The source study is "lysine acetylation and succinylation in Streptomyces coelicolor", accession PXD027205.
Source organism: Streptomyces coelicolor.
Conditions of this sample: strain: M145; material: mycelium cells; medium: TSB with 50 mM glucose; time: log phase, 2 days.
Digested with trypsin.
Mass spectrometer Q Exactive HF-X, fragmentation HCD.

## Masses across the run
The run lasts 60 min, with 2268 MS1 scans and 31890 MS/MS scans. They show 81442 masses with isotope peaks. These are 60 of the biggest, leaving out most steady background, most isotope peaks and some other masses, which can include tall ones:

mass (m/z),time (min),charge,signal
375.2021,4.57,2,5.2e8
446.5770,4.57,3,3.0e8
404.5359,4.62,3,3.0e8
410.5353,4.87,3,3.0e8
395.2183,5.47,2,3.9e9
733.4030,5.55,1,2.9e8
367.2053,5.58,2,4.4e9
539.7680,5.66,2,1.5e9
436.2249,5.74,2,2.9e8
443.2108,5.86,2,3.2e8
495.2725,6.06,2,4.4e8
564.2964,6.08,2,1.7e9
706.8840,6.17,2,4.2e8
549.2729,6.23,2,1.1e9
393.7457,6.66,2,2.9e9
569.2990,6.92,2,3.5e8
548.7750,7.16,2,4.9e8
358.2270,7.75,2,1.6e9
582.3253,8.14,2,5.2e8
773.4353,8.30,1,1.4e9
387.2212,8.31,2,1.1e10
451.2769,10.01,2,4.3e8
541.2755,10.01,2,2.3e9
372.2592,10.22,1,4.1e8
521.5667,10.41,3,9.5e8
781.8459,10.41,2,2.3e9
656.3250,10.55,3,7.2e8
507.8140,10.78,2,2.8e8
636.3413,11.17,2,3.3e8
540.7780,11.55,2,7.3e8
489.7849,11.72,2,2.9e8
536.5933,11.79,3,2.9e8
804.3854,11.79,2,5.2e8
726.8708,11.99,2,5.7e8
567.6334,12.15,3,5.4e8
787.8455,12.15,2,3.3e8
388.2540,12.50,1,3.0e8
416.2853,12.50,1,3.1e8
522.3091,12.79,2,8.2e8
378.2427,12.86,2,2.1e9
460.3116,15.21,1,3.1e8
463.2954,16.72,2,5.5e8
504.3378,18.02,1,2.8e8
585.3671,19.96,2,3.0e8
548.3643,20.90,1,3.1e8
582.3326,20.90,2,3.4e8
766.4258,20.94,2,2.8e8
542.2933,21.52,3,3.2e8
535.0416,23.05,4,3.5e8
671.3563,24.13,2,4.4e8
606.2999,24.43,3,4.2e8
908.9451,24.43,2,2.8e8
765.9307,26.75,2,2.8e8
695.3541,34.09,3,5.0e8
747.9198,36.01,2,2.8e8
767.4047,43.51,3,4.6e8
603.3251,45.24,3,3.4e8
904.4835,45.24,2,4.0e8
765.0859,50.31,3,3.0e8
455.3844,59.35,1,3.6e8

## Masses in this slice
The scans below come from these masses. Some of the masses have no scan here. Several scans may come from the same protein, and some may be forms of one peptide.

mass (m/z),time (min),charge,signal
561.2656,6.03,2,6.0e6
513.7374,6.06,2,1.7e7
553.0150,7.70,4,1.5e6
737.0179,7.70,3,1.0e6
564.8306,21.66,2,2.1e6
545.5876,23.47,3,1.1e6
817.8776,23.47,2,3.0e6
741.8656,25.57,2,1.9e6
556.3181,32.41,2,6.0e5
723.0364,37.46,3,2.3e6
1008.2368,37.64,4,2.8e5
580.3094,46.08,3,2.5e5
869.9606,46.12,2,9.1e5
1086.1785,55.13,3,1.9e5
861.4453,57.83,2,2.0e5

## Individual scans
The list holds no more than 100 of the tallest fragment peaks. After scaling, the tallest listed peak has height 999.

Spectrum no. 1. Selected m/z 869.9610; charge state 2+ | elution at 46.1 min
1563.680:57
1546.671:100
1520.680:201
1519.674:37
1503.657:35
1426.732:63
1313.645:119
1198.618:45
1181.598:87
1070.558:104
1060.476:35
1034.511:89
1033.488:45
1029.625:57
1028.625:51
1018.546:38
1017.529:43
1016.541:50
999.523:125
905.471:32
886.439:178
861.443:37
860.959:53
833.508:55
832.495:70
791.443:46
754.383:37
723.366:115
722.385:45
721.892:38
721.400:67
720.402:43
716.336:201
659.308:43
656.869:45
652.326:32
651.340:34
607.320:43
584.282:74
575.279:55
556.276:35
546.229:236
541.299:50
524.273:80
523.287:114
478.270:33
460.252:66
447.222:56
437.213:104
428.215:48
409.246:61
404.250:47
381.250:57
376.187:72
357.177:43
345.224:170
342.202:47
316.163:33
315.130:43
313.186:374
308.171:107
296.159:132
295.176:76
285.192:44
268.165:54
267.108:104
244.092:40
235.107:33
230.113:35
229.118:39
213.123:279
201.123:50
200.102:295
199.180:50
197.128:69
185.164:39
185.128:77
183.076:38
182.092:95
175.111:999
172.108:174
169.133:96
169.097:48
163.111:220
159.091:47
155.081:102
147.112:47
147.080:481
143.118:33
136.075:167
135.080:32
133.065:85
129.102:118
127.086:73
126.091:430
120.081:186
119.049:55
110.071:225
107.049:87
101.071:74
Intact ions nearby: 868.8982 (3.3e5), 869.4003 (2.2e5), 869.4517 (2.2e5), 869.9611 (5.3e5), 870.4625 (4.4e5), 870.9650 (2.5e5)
Matched peaks: 546.229 (y5); 659.308 (y6); 716.336 (y7); 886.439 (y8); 999.523 (y9); 1070.558 (y10); 1198.618 (y11); 1313.645 (y12); 1426.732 (y13); 200.102 (b2); 313.186 (b3); 541.299 (b5); 1181.598 (y11-NH3); 182.092 (b2-H2O); 183.076 (b2-NH3); 295.176 (b3-H2O); 296.159 (b3-NH3); 409.246 (b4-NH3); 523.287 (b5-H2O); 524.273 (b5-NH3); 651.340 (b6-H2O); 652.326 (b6-NH3); 722.385 (b7-H2O); 723.366 (b7-NH3); 656.869 (b12-H2O²⁺); 101.071 (a1); 172.108 (a2); 285.192 (a3); 860.959 (precursor-H2O²⁺); 861.443 (precursor-NH3²⁺); 308.171 (GLH internal); 315.130 (DQA internal); 342.202 (LLD internal); 357.177 (LDQ internal); 428.215 (LDQA internal); 437.213 (GLHE internal); 110.071 (Imm-H); 120.081 (Imm-F); 126.091 (Imm-K(ac)-NH3); 143.118 (Imm-K(ac))
Plausible peptides:
#1 QALLDQALK(+42.01)GLHEFGG (firm, 99%)

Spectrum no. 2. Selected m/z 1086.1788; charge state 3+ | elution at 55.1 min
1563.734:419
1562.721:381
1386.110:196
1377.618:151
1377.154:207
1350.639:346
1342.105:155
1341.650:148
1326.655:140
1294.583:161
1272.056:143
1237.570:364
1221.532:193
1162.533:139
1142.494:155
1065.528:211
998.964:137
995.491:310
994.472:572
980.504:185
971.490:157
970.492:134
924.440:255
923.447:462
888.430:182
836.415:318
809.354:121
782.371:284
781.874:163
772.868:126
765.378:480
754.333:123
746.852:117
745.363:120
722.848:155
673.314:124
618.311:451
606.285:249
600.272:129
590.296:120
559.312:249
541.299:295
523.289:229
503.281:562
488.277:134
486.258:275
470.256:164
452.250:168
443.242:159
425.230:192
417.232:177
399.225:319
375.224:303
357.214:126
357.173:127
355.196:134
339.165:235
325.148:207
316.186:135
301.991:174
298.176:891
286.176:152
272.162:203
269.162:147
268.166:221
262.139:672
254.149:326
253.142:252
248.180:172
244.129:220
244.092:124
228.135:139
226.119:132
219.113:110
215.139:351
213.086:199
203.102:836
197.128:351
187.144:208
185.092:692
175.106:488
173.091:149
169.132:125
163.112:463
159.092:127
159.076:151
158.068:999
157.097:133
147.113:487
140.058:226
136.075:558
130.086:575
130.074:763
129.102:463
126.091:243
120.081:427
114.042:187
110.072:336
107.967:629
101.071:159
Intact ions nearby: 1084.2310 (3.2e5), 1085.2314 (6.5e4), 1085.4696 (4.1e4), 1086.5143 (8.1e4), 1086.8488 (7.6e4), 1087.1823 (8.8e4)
Matched peaks: nothing assigned
Plausible peptides: none found

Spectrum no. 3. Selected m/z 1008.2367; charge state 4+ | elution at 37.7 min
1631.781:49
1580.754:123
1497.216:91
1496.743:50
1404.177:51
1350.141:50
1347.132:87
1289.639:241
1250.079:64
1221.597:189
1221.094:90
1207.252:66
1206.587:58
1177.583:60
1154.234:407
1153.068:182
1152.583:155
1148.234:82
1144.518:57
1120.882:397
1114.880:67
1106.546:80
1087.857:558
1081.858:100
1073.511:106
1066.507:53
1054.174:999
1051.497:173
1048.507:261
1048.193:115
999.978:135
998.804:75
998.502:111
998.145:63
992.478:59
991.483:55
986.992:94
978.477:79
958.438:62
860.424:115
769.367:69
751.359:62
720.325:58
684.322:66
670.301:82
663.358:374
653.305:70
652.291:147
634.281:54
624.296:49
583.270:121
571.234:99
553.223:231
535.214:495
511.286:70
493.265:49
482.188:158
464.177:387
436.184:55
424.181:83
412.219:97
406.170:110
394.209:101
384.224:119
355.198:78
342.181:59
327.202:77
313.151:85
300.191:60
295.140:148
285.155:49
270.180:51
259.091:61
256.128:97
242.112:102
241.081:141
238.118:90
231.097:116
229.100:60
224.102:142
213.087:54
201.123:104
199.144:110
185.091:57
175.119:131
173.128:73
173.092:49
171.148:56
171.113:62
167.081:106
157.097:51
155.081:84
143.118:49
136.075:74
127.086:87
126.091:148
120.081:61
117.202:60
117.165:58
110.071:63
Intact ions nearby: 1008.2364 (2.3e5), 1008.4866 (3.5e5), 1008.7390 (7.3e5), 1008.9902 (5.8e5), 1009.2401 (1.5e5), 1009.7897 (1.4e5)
Matched peaks: 175.119 (y1); 663.358 (y5); 1051.497 (y8); 1152.583 (y19²⁺); 1221.094 (y20²⁺); 1289.639 (y21²⁺); 1347.132 (y22²⁺); 998.145 (y25³⁺); 1580.754 (y27²⁺); 1054.174 (y27³⁺); 1087.857 (y28³⁺); 1120.882 (y29³⁺); 1177.583 (y31³⁺); 1206.587 (y32³⁺); 259.091 (b2); 571.234 (b6); 670.301 (b7); 769.367 (b8); 241.081 (b2-H2O); 482.188 (b5-H2O); 553.223 (b6-H2O); 652.291 (b7-H2O); 751.359 (b8-H2O); 231.097 (a2); 127.086 (GP-CO internal); 155.081 (GP internal); 157.097 (PS-CO internal); 167.081 (PS-H2O internal); 171.113 (AV internal); 171.148 (VV-CO internal); 173.092 (TA internal); 173.128 (VT-CO internal); 185.091 (PS internal); 199.144 (VV internal); 201.123 (VT internal); 224.102 (GPS-H2O internal); 238.118 (PSA-H2O internal); 242.112 (GPS internal); 256.128 (PSA internal); 270.180 (AVV internal); 300.191 (VVT internal); 313.151 (GPSA internal); 355.198 (PSAV internal); 583.270 (PAGELD internal); 110.071 (Imm-H); 120.081 (Imm-F); 126.091 (Imm-K(ac)-NH3); 143.118 (Imm-K(ac)); 1221.597 (y20²⁺ iso1)
Plausible peptides:
#1 EEGPSAVVTPAGELDHHTADLLREPLEDC(+57.02)LDK(+42.01)GFNR (good, 90%)

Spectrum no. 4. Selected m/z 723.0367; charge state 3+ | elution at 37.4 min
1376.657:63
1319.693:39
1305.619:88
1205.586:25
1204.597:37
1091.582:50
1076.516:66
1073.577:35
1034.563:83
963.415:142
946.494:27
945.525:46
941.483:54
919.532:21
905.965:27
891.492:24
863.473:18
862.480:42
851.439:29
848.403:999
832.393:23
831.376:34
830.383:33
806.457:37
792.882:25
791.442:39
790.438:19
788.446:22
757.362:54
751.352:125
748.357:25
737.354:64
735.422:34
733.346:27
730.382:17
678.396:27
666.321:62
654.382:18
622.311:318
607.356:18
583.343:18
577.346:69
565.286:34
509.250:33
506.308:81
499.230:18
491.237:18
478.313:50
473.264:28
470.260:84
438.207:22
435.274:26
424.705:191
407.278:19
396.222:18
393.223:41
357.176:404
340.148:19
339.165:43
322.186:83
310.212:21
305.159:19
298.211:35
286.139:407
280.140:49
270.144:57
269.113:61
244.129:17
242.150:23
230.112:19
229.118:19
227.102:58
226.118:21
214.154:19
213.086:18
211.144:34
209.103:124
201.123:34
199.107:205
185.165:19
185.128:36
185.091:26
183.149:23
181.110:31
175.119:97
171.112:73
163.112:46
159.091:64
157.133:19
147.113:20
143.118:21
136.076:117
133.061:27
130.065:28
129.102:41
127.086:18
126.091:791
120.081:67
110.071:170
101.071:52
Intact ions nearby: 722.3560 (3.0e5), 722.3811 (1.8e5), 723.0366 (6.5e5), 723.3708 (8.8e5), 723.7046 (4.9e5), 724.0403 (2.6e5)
Matched peaks: 175.119 (y1); 322.186 (y2); 565.286 (y4); 622.311 (y5); 751.352 (y6); 848.403 (y7); 424.705 (y7²⁺); 1076.516 (y9); 1305.619 (y11); 1376.657 (y12); 757.362 (y13²⁺); 792.882 (y14²⁺); 905.965 (y16²⁺); 941.483 (y17²⁺); 286.139 (b2); 357.176 (b3); 470.260 (b4); 583.343 (b5); 654.382 (b6); 791.442 (b7); 396.222 (b7²⁺); 862.480 (b8); 1091.582 (b10); 1319.693 (b12); 305.159 (y2-NH3); 491.237 (y3-NH3); 733.346 (y6-H2O); 831.376 (y7-NH3); 748.357 (y13-H2O²⁺); 269.113 (b2-NH3); 339.165 (b3-H2O); 340.148 (b3-NH3); 946.494 (b9-NH3); 473.264 (b9-H2O²⁺); 1073.577 (b10-H2O); 157.133 (AL-CO internal); 181.110 (AH-CO internal); 185.091 (DP-CO internal); 185.128 (AL internal); 199.107 (PE-CO internal); 201.123 (ID-CO internal); 209.103 (AH internal); 213.086 (DP internal); 214.154 (K(+42.01)A-CO internal); 227.102 (PE internal); 229.118 (ID internal); 230.112 (TQ internal); 242.150 (K(+42.01)A internal); 280.140 (AHA internal); 298.211 (ALI internal); 393.223 (IAHA internal); 438.207 (HATQ internal); 101.071 (Imm-Q); 110.071 (Imm-H); 120.081 (Imm-F); 126.091 (Imm-K(ac)-NH3); 143.118 (Imm-K(ac)); 159.091 (Imm-W)
Plausible peptides:
#1 DK(+42.01)ALIAHATQIDPEGGWFR (firm, 99%)

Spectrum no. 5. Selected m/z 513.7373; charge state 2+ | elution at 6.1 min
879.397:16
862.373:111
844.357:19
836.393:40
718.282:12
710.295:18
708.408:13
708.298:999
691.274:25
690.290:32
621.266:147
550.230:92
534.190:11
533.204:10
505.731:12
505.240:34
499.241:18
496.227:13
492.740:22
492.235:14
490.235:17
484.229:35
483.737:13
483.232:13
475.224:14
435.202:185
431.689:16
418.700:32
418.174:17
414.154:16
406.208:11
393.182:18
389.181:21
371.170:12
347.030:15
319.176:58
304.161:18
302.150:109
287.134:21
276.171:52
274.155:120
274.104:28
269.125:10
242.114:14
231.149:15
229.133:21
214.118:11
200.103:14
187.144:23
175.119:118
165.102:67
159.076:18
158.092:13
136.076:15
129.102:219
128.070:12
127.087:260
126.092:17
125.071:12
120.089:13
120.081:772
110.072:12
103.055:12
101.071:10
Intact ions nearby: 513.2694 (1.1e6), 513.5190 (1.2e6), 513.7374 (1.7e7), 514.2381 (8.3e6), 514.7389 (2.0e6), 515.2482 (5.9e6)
Matched peaks: 175.119 (y1); 304.161 (y2); 435.202 (y3); 550.230 (y4); 621.266 (y5); 708.298 (y6); 879.397 (y7); 319.176 (b2); 406.208 (b3); 158.092 (y1-NH3); 287.134 (y2-NH3); 418.174 (y3-NH3); 533.204 (y4-NH3); 690.290 (y6-H2O); 691.274 (y6-NH3); 862.373 (y7-NH3); 431.689 (y7-NH3²⁺); 302.150 (b2-NH3); 389.181 (b3-NH3); 159.076 (SA internal); 274.104 (SAD internal); 120.081 (Imm-F)
Plausible peptides:
#1 FK(+43.01)SADMER (tentative, 60%)
#2 (+43.01)-FKSADMER (speculative, 30%)
Positional isomers that this scan does not fully resolve.

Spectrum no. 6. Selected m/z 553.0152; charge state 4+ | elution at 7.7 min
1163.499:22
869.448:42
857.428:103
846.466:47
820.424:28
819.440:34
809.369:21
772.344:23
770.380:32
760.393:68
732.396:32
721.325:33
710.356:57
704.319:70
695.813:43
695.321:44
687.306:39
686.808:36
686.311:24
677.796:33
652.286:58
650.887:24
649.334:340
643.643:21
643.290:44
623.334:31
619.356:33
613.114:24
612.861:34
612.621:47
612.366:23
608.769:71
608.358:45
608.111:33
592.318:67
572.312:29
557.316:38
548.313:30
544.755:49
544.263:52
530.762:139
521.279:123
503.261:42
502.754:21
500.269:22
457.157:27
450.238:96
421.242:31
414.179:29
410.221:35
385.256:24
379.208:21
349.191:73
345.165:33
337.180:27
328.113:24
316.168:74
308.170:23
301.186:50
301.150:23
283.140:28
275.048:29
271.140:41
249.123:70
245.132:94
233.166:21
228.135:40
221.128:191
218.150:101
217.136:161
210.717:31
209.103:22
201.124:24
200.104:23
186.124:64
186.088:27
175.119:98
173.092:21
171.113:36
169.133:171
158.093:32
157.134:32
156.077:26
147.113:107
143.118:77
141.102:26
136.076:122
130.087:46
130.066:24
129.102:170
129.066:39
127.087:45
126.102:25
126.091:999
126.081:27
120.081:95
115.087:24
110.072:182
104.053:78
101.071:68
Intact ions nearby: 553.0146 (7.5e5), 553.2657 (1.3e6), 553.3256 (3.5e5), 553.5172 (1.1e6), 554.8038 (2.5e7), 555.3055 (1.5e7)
Matched peaks: 147.113 (y1); 218.150 (y2); 349.191 (y3); 450.238 (y4); 521.279 (y5); 592.318 (y6); 649.334 (y7); 819.440 (y8); 410.221 (y8²⁺); 245.132 (b2); 316.168 (b3); 623.334 (b6); 760.393 (b7); 608.769 (b11²⁺); 652.286 (b12²⁺); 695.813 (b13²⁺); 809.369 (b15²⁺); 129.102 (y1-H2O); 130.087 (y1-NH3); 201.124 (y2-NH3); 503.261 (y5-H2O); 643.290 (b12-H2O²⁺); 686.808 (b13-H2O²⁺); 772.344 (b14-NH3²⁺); 217.136 (a2); 732.396 (a7); 200.104 (GAA internal); 301.150 (GAAT internal); 308.170 (AVH internal); 328.113 (PDD internal); 379.208 (AVHA internal); 457.157 (PDDE internal); 104.053 (Imm-M); 110.072 (Imm-H); 126.091 (Imm-K(ac)-NH3); 143.118 (Imm-K(ac)); 687.306 (b13-H2O²⁺ iso1)
Plausible peptides:
#1 LMAVHAHPDDESSK(+42.01)GAATMAK (firm, 99%)

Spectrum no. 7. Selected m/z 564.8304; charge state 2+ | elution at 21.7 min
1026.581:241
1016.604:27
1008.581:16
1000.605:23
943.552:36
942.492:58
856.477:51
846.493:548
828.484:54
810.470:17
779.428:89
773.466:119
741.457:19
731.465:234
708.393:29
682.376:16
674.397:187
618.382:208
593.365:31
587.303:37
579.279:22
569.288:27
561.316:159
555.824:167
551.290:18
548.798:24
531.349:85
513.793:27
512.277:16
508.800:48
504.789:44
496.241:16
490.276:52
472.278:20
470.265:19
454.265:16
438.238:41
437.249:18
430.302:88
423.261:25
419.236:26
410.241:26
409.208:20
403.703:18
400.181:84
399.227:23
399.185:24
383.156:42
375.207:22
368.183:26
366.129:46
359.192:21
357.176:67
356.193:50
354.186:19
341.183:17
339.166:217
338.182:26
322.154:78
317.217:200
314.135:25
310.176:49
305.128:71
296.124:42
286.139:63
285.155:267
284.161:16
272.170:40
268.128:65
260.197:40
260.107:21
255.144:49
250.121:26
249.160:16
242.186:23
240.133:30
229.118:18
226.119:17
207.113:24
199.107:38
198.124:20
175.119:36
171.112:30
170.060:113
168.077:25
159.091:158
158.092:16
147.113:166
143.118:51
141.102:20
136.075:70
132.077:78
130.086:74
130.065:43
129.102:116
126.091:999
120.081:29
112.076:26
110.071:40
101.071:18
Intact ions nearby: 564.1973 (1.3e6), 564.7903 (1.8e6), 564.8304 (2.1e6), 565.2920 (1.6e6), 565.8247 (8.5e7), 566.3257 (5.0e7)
Matched peaks: 175.119 (y1); 272.170 (y2); 419.236 (y3); 490.276 (y4); 561.316 (y5); 674.397 (y6); 773.466 (y7); 356.193 (b3); 255.144 (y2-NH3); 168.077 (b2-H2O); 338.182 (b3-H2O); 339.166 (b3-NH3); 437.249 (b4-H2O); 438.238 (b4-NH3); 101.071 (a1); 158.092 (a2); 555.824 (precursor-H2O²⁺); 120.081 (Imm-F); 126.091 (Imm-K(ac)-NH3); 143.118 (Imm-K(ac))
Plausible peptides:
#1 QGK(+42.01)VIAAFPR (firm, 99%)

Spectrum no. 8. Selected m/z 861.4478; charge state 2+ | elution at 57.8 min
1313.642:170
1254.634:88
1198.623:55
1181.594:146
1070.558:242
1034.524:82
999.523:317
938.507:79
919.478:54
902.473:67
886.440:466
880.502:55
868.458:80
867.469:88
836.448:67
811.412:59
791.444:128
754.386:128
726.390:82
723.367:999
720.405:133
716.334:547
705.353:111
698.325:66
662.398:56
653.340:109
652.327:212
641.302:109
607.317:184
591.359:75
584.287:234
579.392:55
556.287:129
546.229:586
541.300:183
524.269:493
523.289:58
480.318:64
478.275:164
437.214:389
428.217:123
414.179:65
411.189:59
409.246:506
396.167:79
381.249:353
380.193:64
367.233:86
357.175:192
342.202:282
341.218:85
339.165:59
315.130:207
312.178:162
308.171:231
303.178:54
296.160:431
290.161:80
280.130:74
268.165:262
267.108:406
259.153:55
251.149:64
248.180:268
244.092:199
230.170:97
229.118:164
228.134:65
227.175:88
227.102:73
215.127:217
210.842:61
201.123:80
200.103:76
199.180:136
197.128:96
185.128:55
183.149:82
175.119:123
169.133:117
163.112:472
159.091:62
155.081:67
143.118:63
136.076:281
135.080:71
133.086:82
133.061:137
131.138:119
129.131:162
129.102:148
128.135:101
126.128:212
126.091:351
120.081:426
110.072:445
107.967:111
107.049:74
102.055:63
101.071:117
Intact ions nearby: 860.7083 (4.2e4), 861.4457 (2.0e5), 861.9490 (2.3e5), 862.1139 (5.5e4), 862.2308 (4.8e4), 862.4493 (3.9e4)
Against scan 1, this peptide measures about 17.03 Da lighter. Recurring here: that scan's y5, y7, y8, y9, y10, y11 and y12. Moved by the same mass: that scan's b3 to 296.160, b5 to 524.269.
Matched peaks: 133.061 (y2); 280.130 (y3); 546.229 (y5); 716.334 (y7); 886.440 (y8); 999.523 (y9); 1070.558 (y10); 1198.623 (y11); 1313.642 (y12); 296.160 (b3); 409.246 (b4); 524.269 (b5); 652.327 (b6); 723.367 (b7); 836.448 (b8); 641.302 (y6-H2O); 698.325 (y7-H2O); 1181.594 (y11-NH3); 705.353 (b7-H2O); 523.289 (b10-H2O²⁺); 155.081 (a2); 268.165 (a3); 381.249 (a4); 185.128 (AL internal); 199.180 (LL-CO internal); 200.103 (QA internal); 201.123 (LD-CO internal); 227.175 (LL internal); 228.134 (K(+42.01)G internal); 229.118 (LD internal); 244.092 (DQ internal); 251.149 (LH internal); 267.108 (HE internal); 308.171 (GLH internal); 315.130 (DQA internal); 341.218 (LK(+42.01)G internal); 342.202 (LLD internal); 357.175 (LDQ internal); 380.193 (LHE internal); 396.167 (HEF-H2O internal); 414.179 (HEF internal); 437.214 (GLHE internal); 478.275 (K(+42.01)GLH internal); 101.071 (Imm-Q); 102.055 (Imm-E); 110.072 (Imm-H); 120.081 (Imm-F); 126.091 (Imm-K(ac)-NH3); 143.118 (Imm-K(ac))
Plausible peptides:
#1 (-17.03)-QALLDQALK(+42.01)GLHEFGG (firm, 99%)

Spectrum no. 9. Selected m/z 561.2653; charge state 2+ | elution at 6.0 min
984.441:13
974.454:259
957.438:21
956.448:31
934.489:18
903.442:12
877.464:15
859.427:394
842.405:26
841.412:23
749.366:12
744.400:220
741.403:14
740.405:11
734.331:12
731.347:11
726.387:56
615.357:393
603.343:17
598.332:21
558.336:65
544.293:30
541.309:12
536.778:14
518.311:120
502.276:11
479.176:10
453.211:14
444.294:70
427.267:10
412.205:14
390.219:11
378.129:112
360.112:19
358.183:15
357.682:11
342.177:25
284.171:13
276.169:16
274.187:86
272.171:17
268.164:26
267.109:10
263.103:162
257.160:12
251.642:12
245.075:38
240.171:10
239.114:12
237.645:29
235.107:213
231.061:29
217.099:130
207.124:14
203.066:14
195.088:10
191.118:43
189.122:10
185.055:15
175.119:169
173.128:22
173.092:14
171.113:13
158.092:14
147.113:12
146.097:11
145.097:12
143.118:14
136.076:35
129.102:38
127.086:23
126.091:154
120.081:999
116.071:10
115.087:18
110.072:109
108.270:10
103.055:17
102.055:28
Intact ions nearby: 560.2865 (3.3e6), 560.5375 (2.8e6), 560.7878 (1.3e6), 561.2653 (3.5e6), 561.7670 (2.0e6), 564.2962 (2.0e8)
Matched peaks: 175.119 (y1); 274.187 (y2); 444.294 (y3); 558.336 (y4); 615.357 (y5); 744.400 (y6); 859.427 (y7); 974.454 (y8); 263.103 (b2); 378.129 (b3); 158.092 (y1-NH3); 257.160 (y2-NH3); 427.267 (y3-NH3); 541.309 (y4-NH3); 598.332 (y5-NH3); 726.387 (y6-H2O); 841.412 (y7-H2O); 842.405 (y7-NH3); 956.448 (y8-H2O); 235.107 (a2); 203.066 (DD-CO internal); 231.061 (DD internal); 245.075 (DE internal); 342.177 (GNK(+42.01) internal); 102.055 (Imm-E); 120.081 (Imm-F); 126.091 (Imm-K(ac)-NH3); 143.118 (Imm-K(ac))
Plausible peptides:
#1 FDDEGNK(+42.01)VR (firm, 99%)

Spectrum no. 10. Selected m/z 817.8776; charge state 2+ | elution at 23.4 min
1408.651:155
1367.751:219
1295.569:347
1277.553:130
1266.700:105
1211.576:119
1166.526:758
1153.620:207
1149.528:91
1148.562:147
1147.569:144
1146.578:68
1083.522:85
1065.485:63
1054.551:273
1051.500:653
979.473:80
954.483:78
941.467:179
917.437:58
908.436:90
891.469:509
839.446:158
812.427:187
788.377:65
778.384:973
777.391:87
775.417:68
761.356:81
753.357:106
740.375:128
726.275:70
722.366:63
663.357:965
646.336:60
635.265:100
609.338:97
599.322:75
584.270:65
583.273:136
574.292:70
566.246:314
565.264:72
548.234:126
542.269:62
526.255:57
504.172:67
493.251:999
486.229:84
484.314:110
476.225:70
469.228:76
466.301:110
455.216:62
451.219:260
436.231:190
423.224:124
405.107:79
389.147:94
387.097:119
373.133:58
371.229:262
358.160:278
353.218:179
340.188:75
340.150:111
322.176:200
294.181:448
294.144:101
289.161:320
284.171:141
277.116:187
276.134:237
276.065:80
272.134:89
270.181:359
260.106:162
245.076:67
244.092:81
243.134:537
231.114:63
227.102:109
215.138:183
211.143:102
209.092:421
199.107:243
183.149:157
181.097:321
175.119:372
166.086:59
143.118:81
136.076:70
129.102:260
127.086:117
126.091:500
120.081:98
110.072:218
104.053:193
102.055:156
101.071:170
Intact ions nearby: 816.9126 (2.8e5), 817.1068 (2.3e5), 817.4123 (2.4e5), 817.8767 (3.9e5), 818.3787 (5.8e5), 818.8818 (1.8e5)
Compared with scan 3, this peptide measures about 2395.18 Da lighter. Shared peaks include scan 3's y1, y5 and y8.
Matched peaks: 175.119 (y1); 289.161 (y2); 436.231 (y3); 493.251 (y4); 663.357 (y5); 778.384 (y6); 891.469 (y7); 1051.500 (y8); 526.255 (y8²⁺); 1166.526 (y9); 1295.569 (y10); 1408.651 (y11); 753.357 (y12²⁺); 227.102 (b2); 340.188 (b3); 469.228 (b4); 272.134 (y2-NH3); 476.225 (y4-NH3); 646.336 (y5-NH3); 761.356 (y6-NH3); 1277.553 (y10-H2O); 209.092 (b2-H2O); 322.176 (b3-H2O); 451.219 (b4-H2O); 566.246 (b5-H2O); 726.275 (b6-H2O); 102.055 (a1); 199.107 (a2); 183.149 (PL-CO internal); 211.143 (PL internal); 215.138 (LE-CO internal); 243.134 (LE internal); 245.076 (ED internal); 276.065 (DC(+57.02) internal); 340.150 (LED-H2O internal); 358.160 (LED internal); 387.097 (EDC(+57.02)-H2O internal); 389.147 (DC(+57.02)L internal); 405.107 (EDC(+57.02) internal); 455.216 (PLED internal); 120.081 (Imm-F); 126.091 (Imm-K(ac)-NH3); 143.118 (Imm-K(ac))
Plausible peptides:
#1 EPLEDC(+57.02)LDK(+42.01)GFNR (firm, 99%)

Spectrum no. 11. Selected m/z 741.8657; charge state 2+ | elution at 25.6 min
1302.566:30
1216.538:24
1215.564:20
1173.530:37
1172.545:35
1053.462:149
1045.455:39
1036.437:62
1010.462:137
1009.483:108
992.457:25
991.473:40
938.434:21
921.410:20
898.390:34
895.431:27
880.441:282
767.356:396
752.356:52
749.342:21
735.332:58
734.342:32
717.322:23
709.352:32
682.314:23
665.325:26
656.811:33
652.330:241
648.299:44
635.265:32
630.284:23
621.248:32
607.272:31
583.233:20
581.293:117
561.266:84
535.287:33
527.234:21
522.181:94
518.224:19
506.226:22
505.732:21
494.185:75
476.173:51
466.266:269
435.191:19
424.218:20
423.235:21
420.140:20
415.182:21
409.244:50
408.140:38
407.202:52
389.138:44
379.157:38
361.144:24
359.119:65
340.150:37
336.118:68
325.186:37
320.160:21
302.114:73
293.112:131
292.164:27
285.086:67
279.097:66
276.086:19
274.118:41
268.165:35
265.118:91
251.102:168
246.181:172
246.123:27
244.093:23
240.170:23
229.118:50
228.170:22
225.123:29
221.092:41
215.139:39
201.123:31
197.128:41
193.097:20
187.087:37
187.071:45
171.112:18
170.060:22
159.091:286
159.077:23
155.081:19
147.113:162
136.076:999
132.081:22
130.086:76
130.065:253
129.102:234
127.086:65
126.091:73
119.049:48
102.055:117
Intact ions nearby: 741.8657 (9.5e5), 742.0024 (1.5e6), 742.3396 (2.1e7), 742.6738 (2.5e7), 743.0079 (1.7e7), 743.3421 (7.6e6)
Matched peaks: 423.235 (y3); 682.314 (y6); 898.390 (y8); 1045.455 (y9); 1215.564 (y11); 656.811 (y12²⁺); 268.165 (b2); 325.186 (b3); 648.299 (y12-NH3²⁺); 240.170 (a2); 102.055 (Imm-E); 126.091 (Imm-K(ac)-NH3)
Plausible peptides:
#1 K(+42.01)PGLFSEGSDTFR (good, 90%)

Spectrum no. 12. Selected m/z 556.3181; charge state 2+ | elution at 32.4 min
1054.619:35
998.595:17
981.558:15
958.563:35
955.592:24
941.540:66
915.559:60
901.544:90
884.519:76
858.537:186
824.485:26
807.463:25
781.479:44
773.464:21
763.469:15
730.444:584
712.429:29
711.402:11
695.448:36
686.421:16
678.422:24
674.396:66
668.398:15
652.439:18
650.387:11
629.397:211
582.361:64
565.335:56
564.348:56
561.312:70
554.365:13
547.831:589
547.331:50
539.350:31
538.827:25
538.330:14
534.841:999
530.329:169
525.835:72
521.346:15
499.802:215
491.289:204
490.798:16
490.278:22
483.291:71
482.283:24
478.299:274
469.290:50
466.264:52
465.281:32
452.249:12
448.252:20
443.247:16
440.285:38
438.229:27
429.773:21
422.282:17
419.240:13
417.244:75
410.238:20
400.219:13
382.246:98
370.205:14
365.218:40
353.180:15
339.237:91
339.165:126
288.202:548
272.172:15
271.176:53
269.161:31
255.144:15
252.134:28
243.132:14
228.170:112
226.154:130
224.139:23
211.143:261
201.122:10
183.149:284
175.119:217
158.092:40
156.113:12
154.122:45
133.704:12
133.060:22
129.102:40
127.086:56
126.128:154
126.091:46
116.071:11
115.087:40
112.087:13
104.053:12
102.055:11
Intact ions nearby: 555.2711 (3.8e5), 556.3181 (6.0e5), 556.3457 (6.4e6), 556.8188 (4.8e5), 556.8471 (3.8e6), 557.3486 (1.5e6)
Compared with scan 7, the neutral mass is about 17.02 Da lighter. Recurring here: that scan's y1, y2, y3, y4, y5, y6 and y7. Moved by the same mass: scan 7's b3 to 339.165.
Matched peaks: 175.119 (y1); 272.172 (y2); 419.240 (y3); 490.278 (y4); 561.312 (y5); 674.396 (y6); 773.464 (y7); 339.165 (b3); 438.229 (b4); 158.092 (y1-NH3); 255.144 (y2-NH3); 410.238 (a4); 112.087 (Imm-R-NH3); 126.091 (Imm-K(ac)-NH3)
Plausible peptides:
#1 (-17.03)-QGK(+42.01)VIAAFPR (good, 90%)

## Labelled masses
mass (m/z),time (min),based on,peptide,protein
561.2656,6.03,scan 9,FDDEGNK(+42.01)VR,rplX
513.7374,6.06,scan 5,FK(+43.01)SADMER (site uncertain),Secreted protein (Q8CK18)
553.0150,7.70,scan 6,LMAVHAHPDDESSK(+42.01)GAATMAK,mca
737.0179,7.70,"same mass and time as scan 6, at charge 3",LMAVHAHPDDESSK(+42.01)GAATMAK,mca
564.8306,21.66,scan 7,QGK(+42.01)VIAAFPR,rplX
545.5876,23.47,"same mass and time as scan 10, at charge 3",EPLEDC(+57.02)LDK(+42.01)GFNR,arsI
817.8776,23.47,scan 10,EPLEDC(+57.02)LDK(+42.01)GFNR,arsI
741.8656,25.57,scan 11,K(+42.01)PGLFSEGSDTFR,Secreted protein (Q8CK18)
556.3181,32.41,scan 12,(-17.03)-QGK(+42.01)VIAAFPR,rplX
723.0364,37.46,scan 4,DK(+42.01)ALIAHATQIDPEGGWFR,mca
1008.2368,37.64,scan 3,EEGPSAVVTPAGELDHHTADLLREPLEDC(+57.02)LDK(+42.01)GFNR,arsI
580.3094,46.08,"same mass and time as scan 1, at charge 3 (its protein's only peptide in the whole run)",QALLDQALK(+42.01)GLHEFGG,Uncharacterized protein (Q9L295) (rests on one peptide)
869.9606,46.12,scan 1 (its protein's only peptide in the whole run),QALLDQALK(+42.01)GLHEFGG,Uncharacterized protein (Q9L295) (rests on one peptide)
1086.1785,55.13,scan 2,unassigned,-
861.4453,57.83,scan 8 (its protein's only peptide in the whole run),(-17.03)-QALLDQALK(+42.01)GLHEFGG,Uncharacterized protein (Q9L295) (rests on one peptide)

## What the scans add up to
- Scans 3 and 10: 2 peptides of Anti-sigma factor antagonist (arsI, Q9RIS6). These scans cover residues 20-55 of its 125 residues.
- Scans 4 and 6: 2 peptides of Mycothiol S-conjugate amidase (mca, Q9ADK0). These scans cover residues 7-27 and 236-254 of its 293 residues.
- Scans 5 and 11: 2 peptides of Secreted protein (SCO1793, Q8CK18). These scans cover residues 159-166 and 216-228 of its 260 residues.
- Scans 7, 9 and 12: 2 peptides of Large ribosomal subunit protein uL24 (rplX, Q9L0C9). These scans cover residues 20-29 and 90-98 of its 107 residues.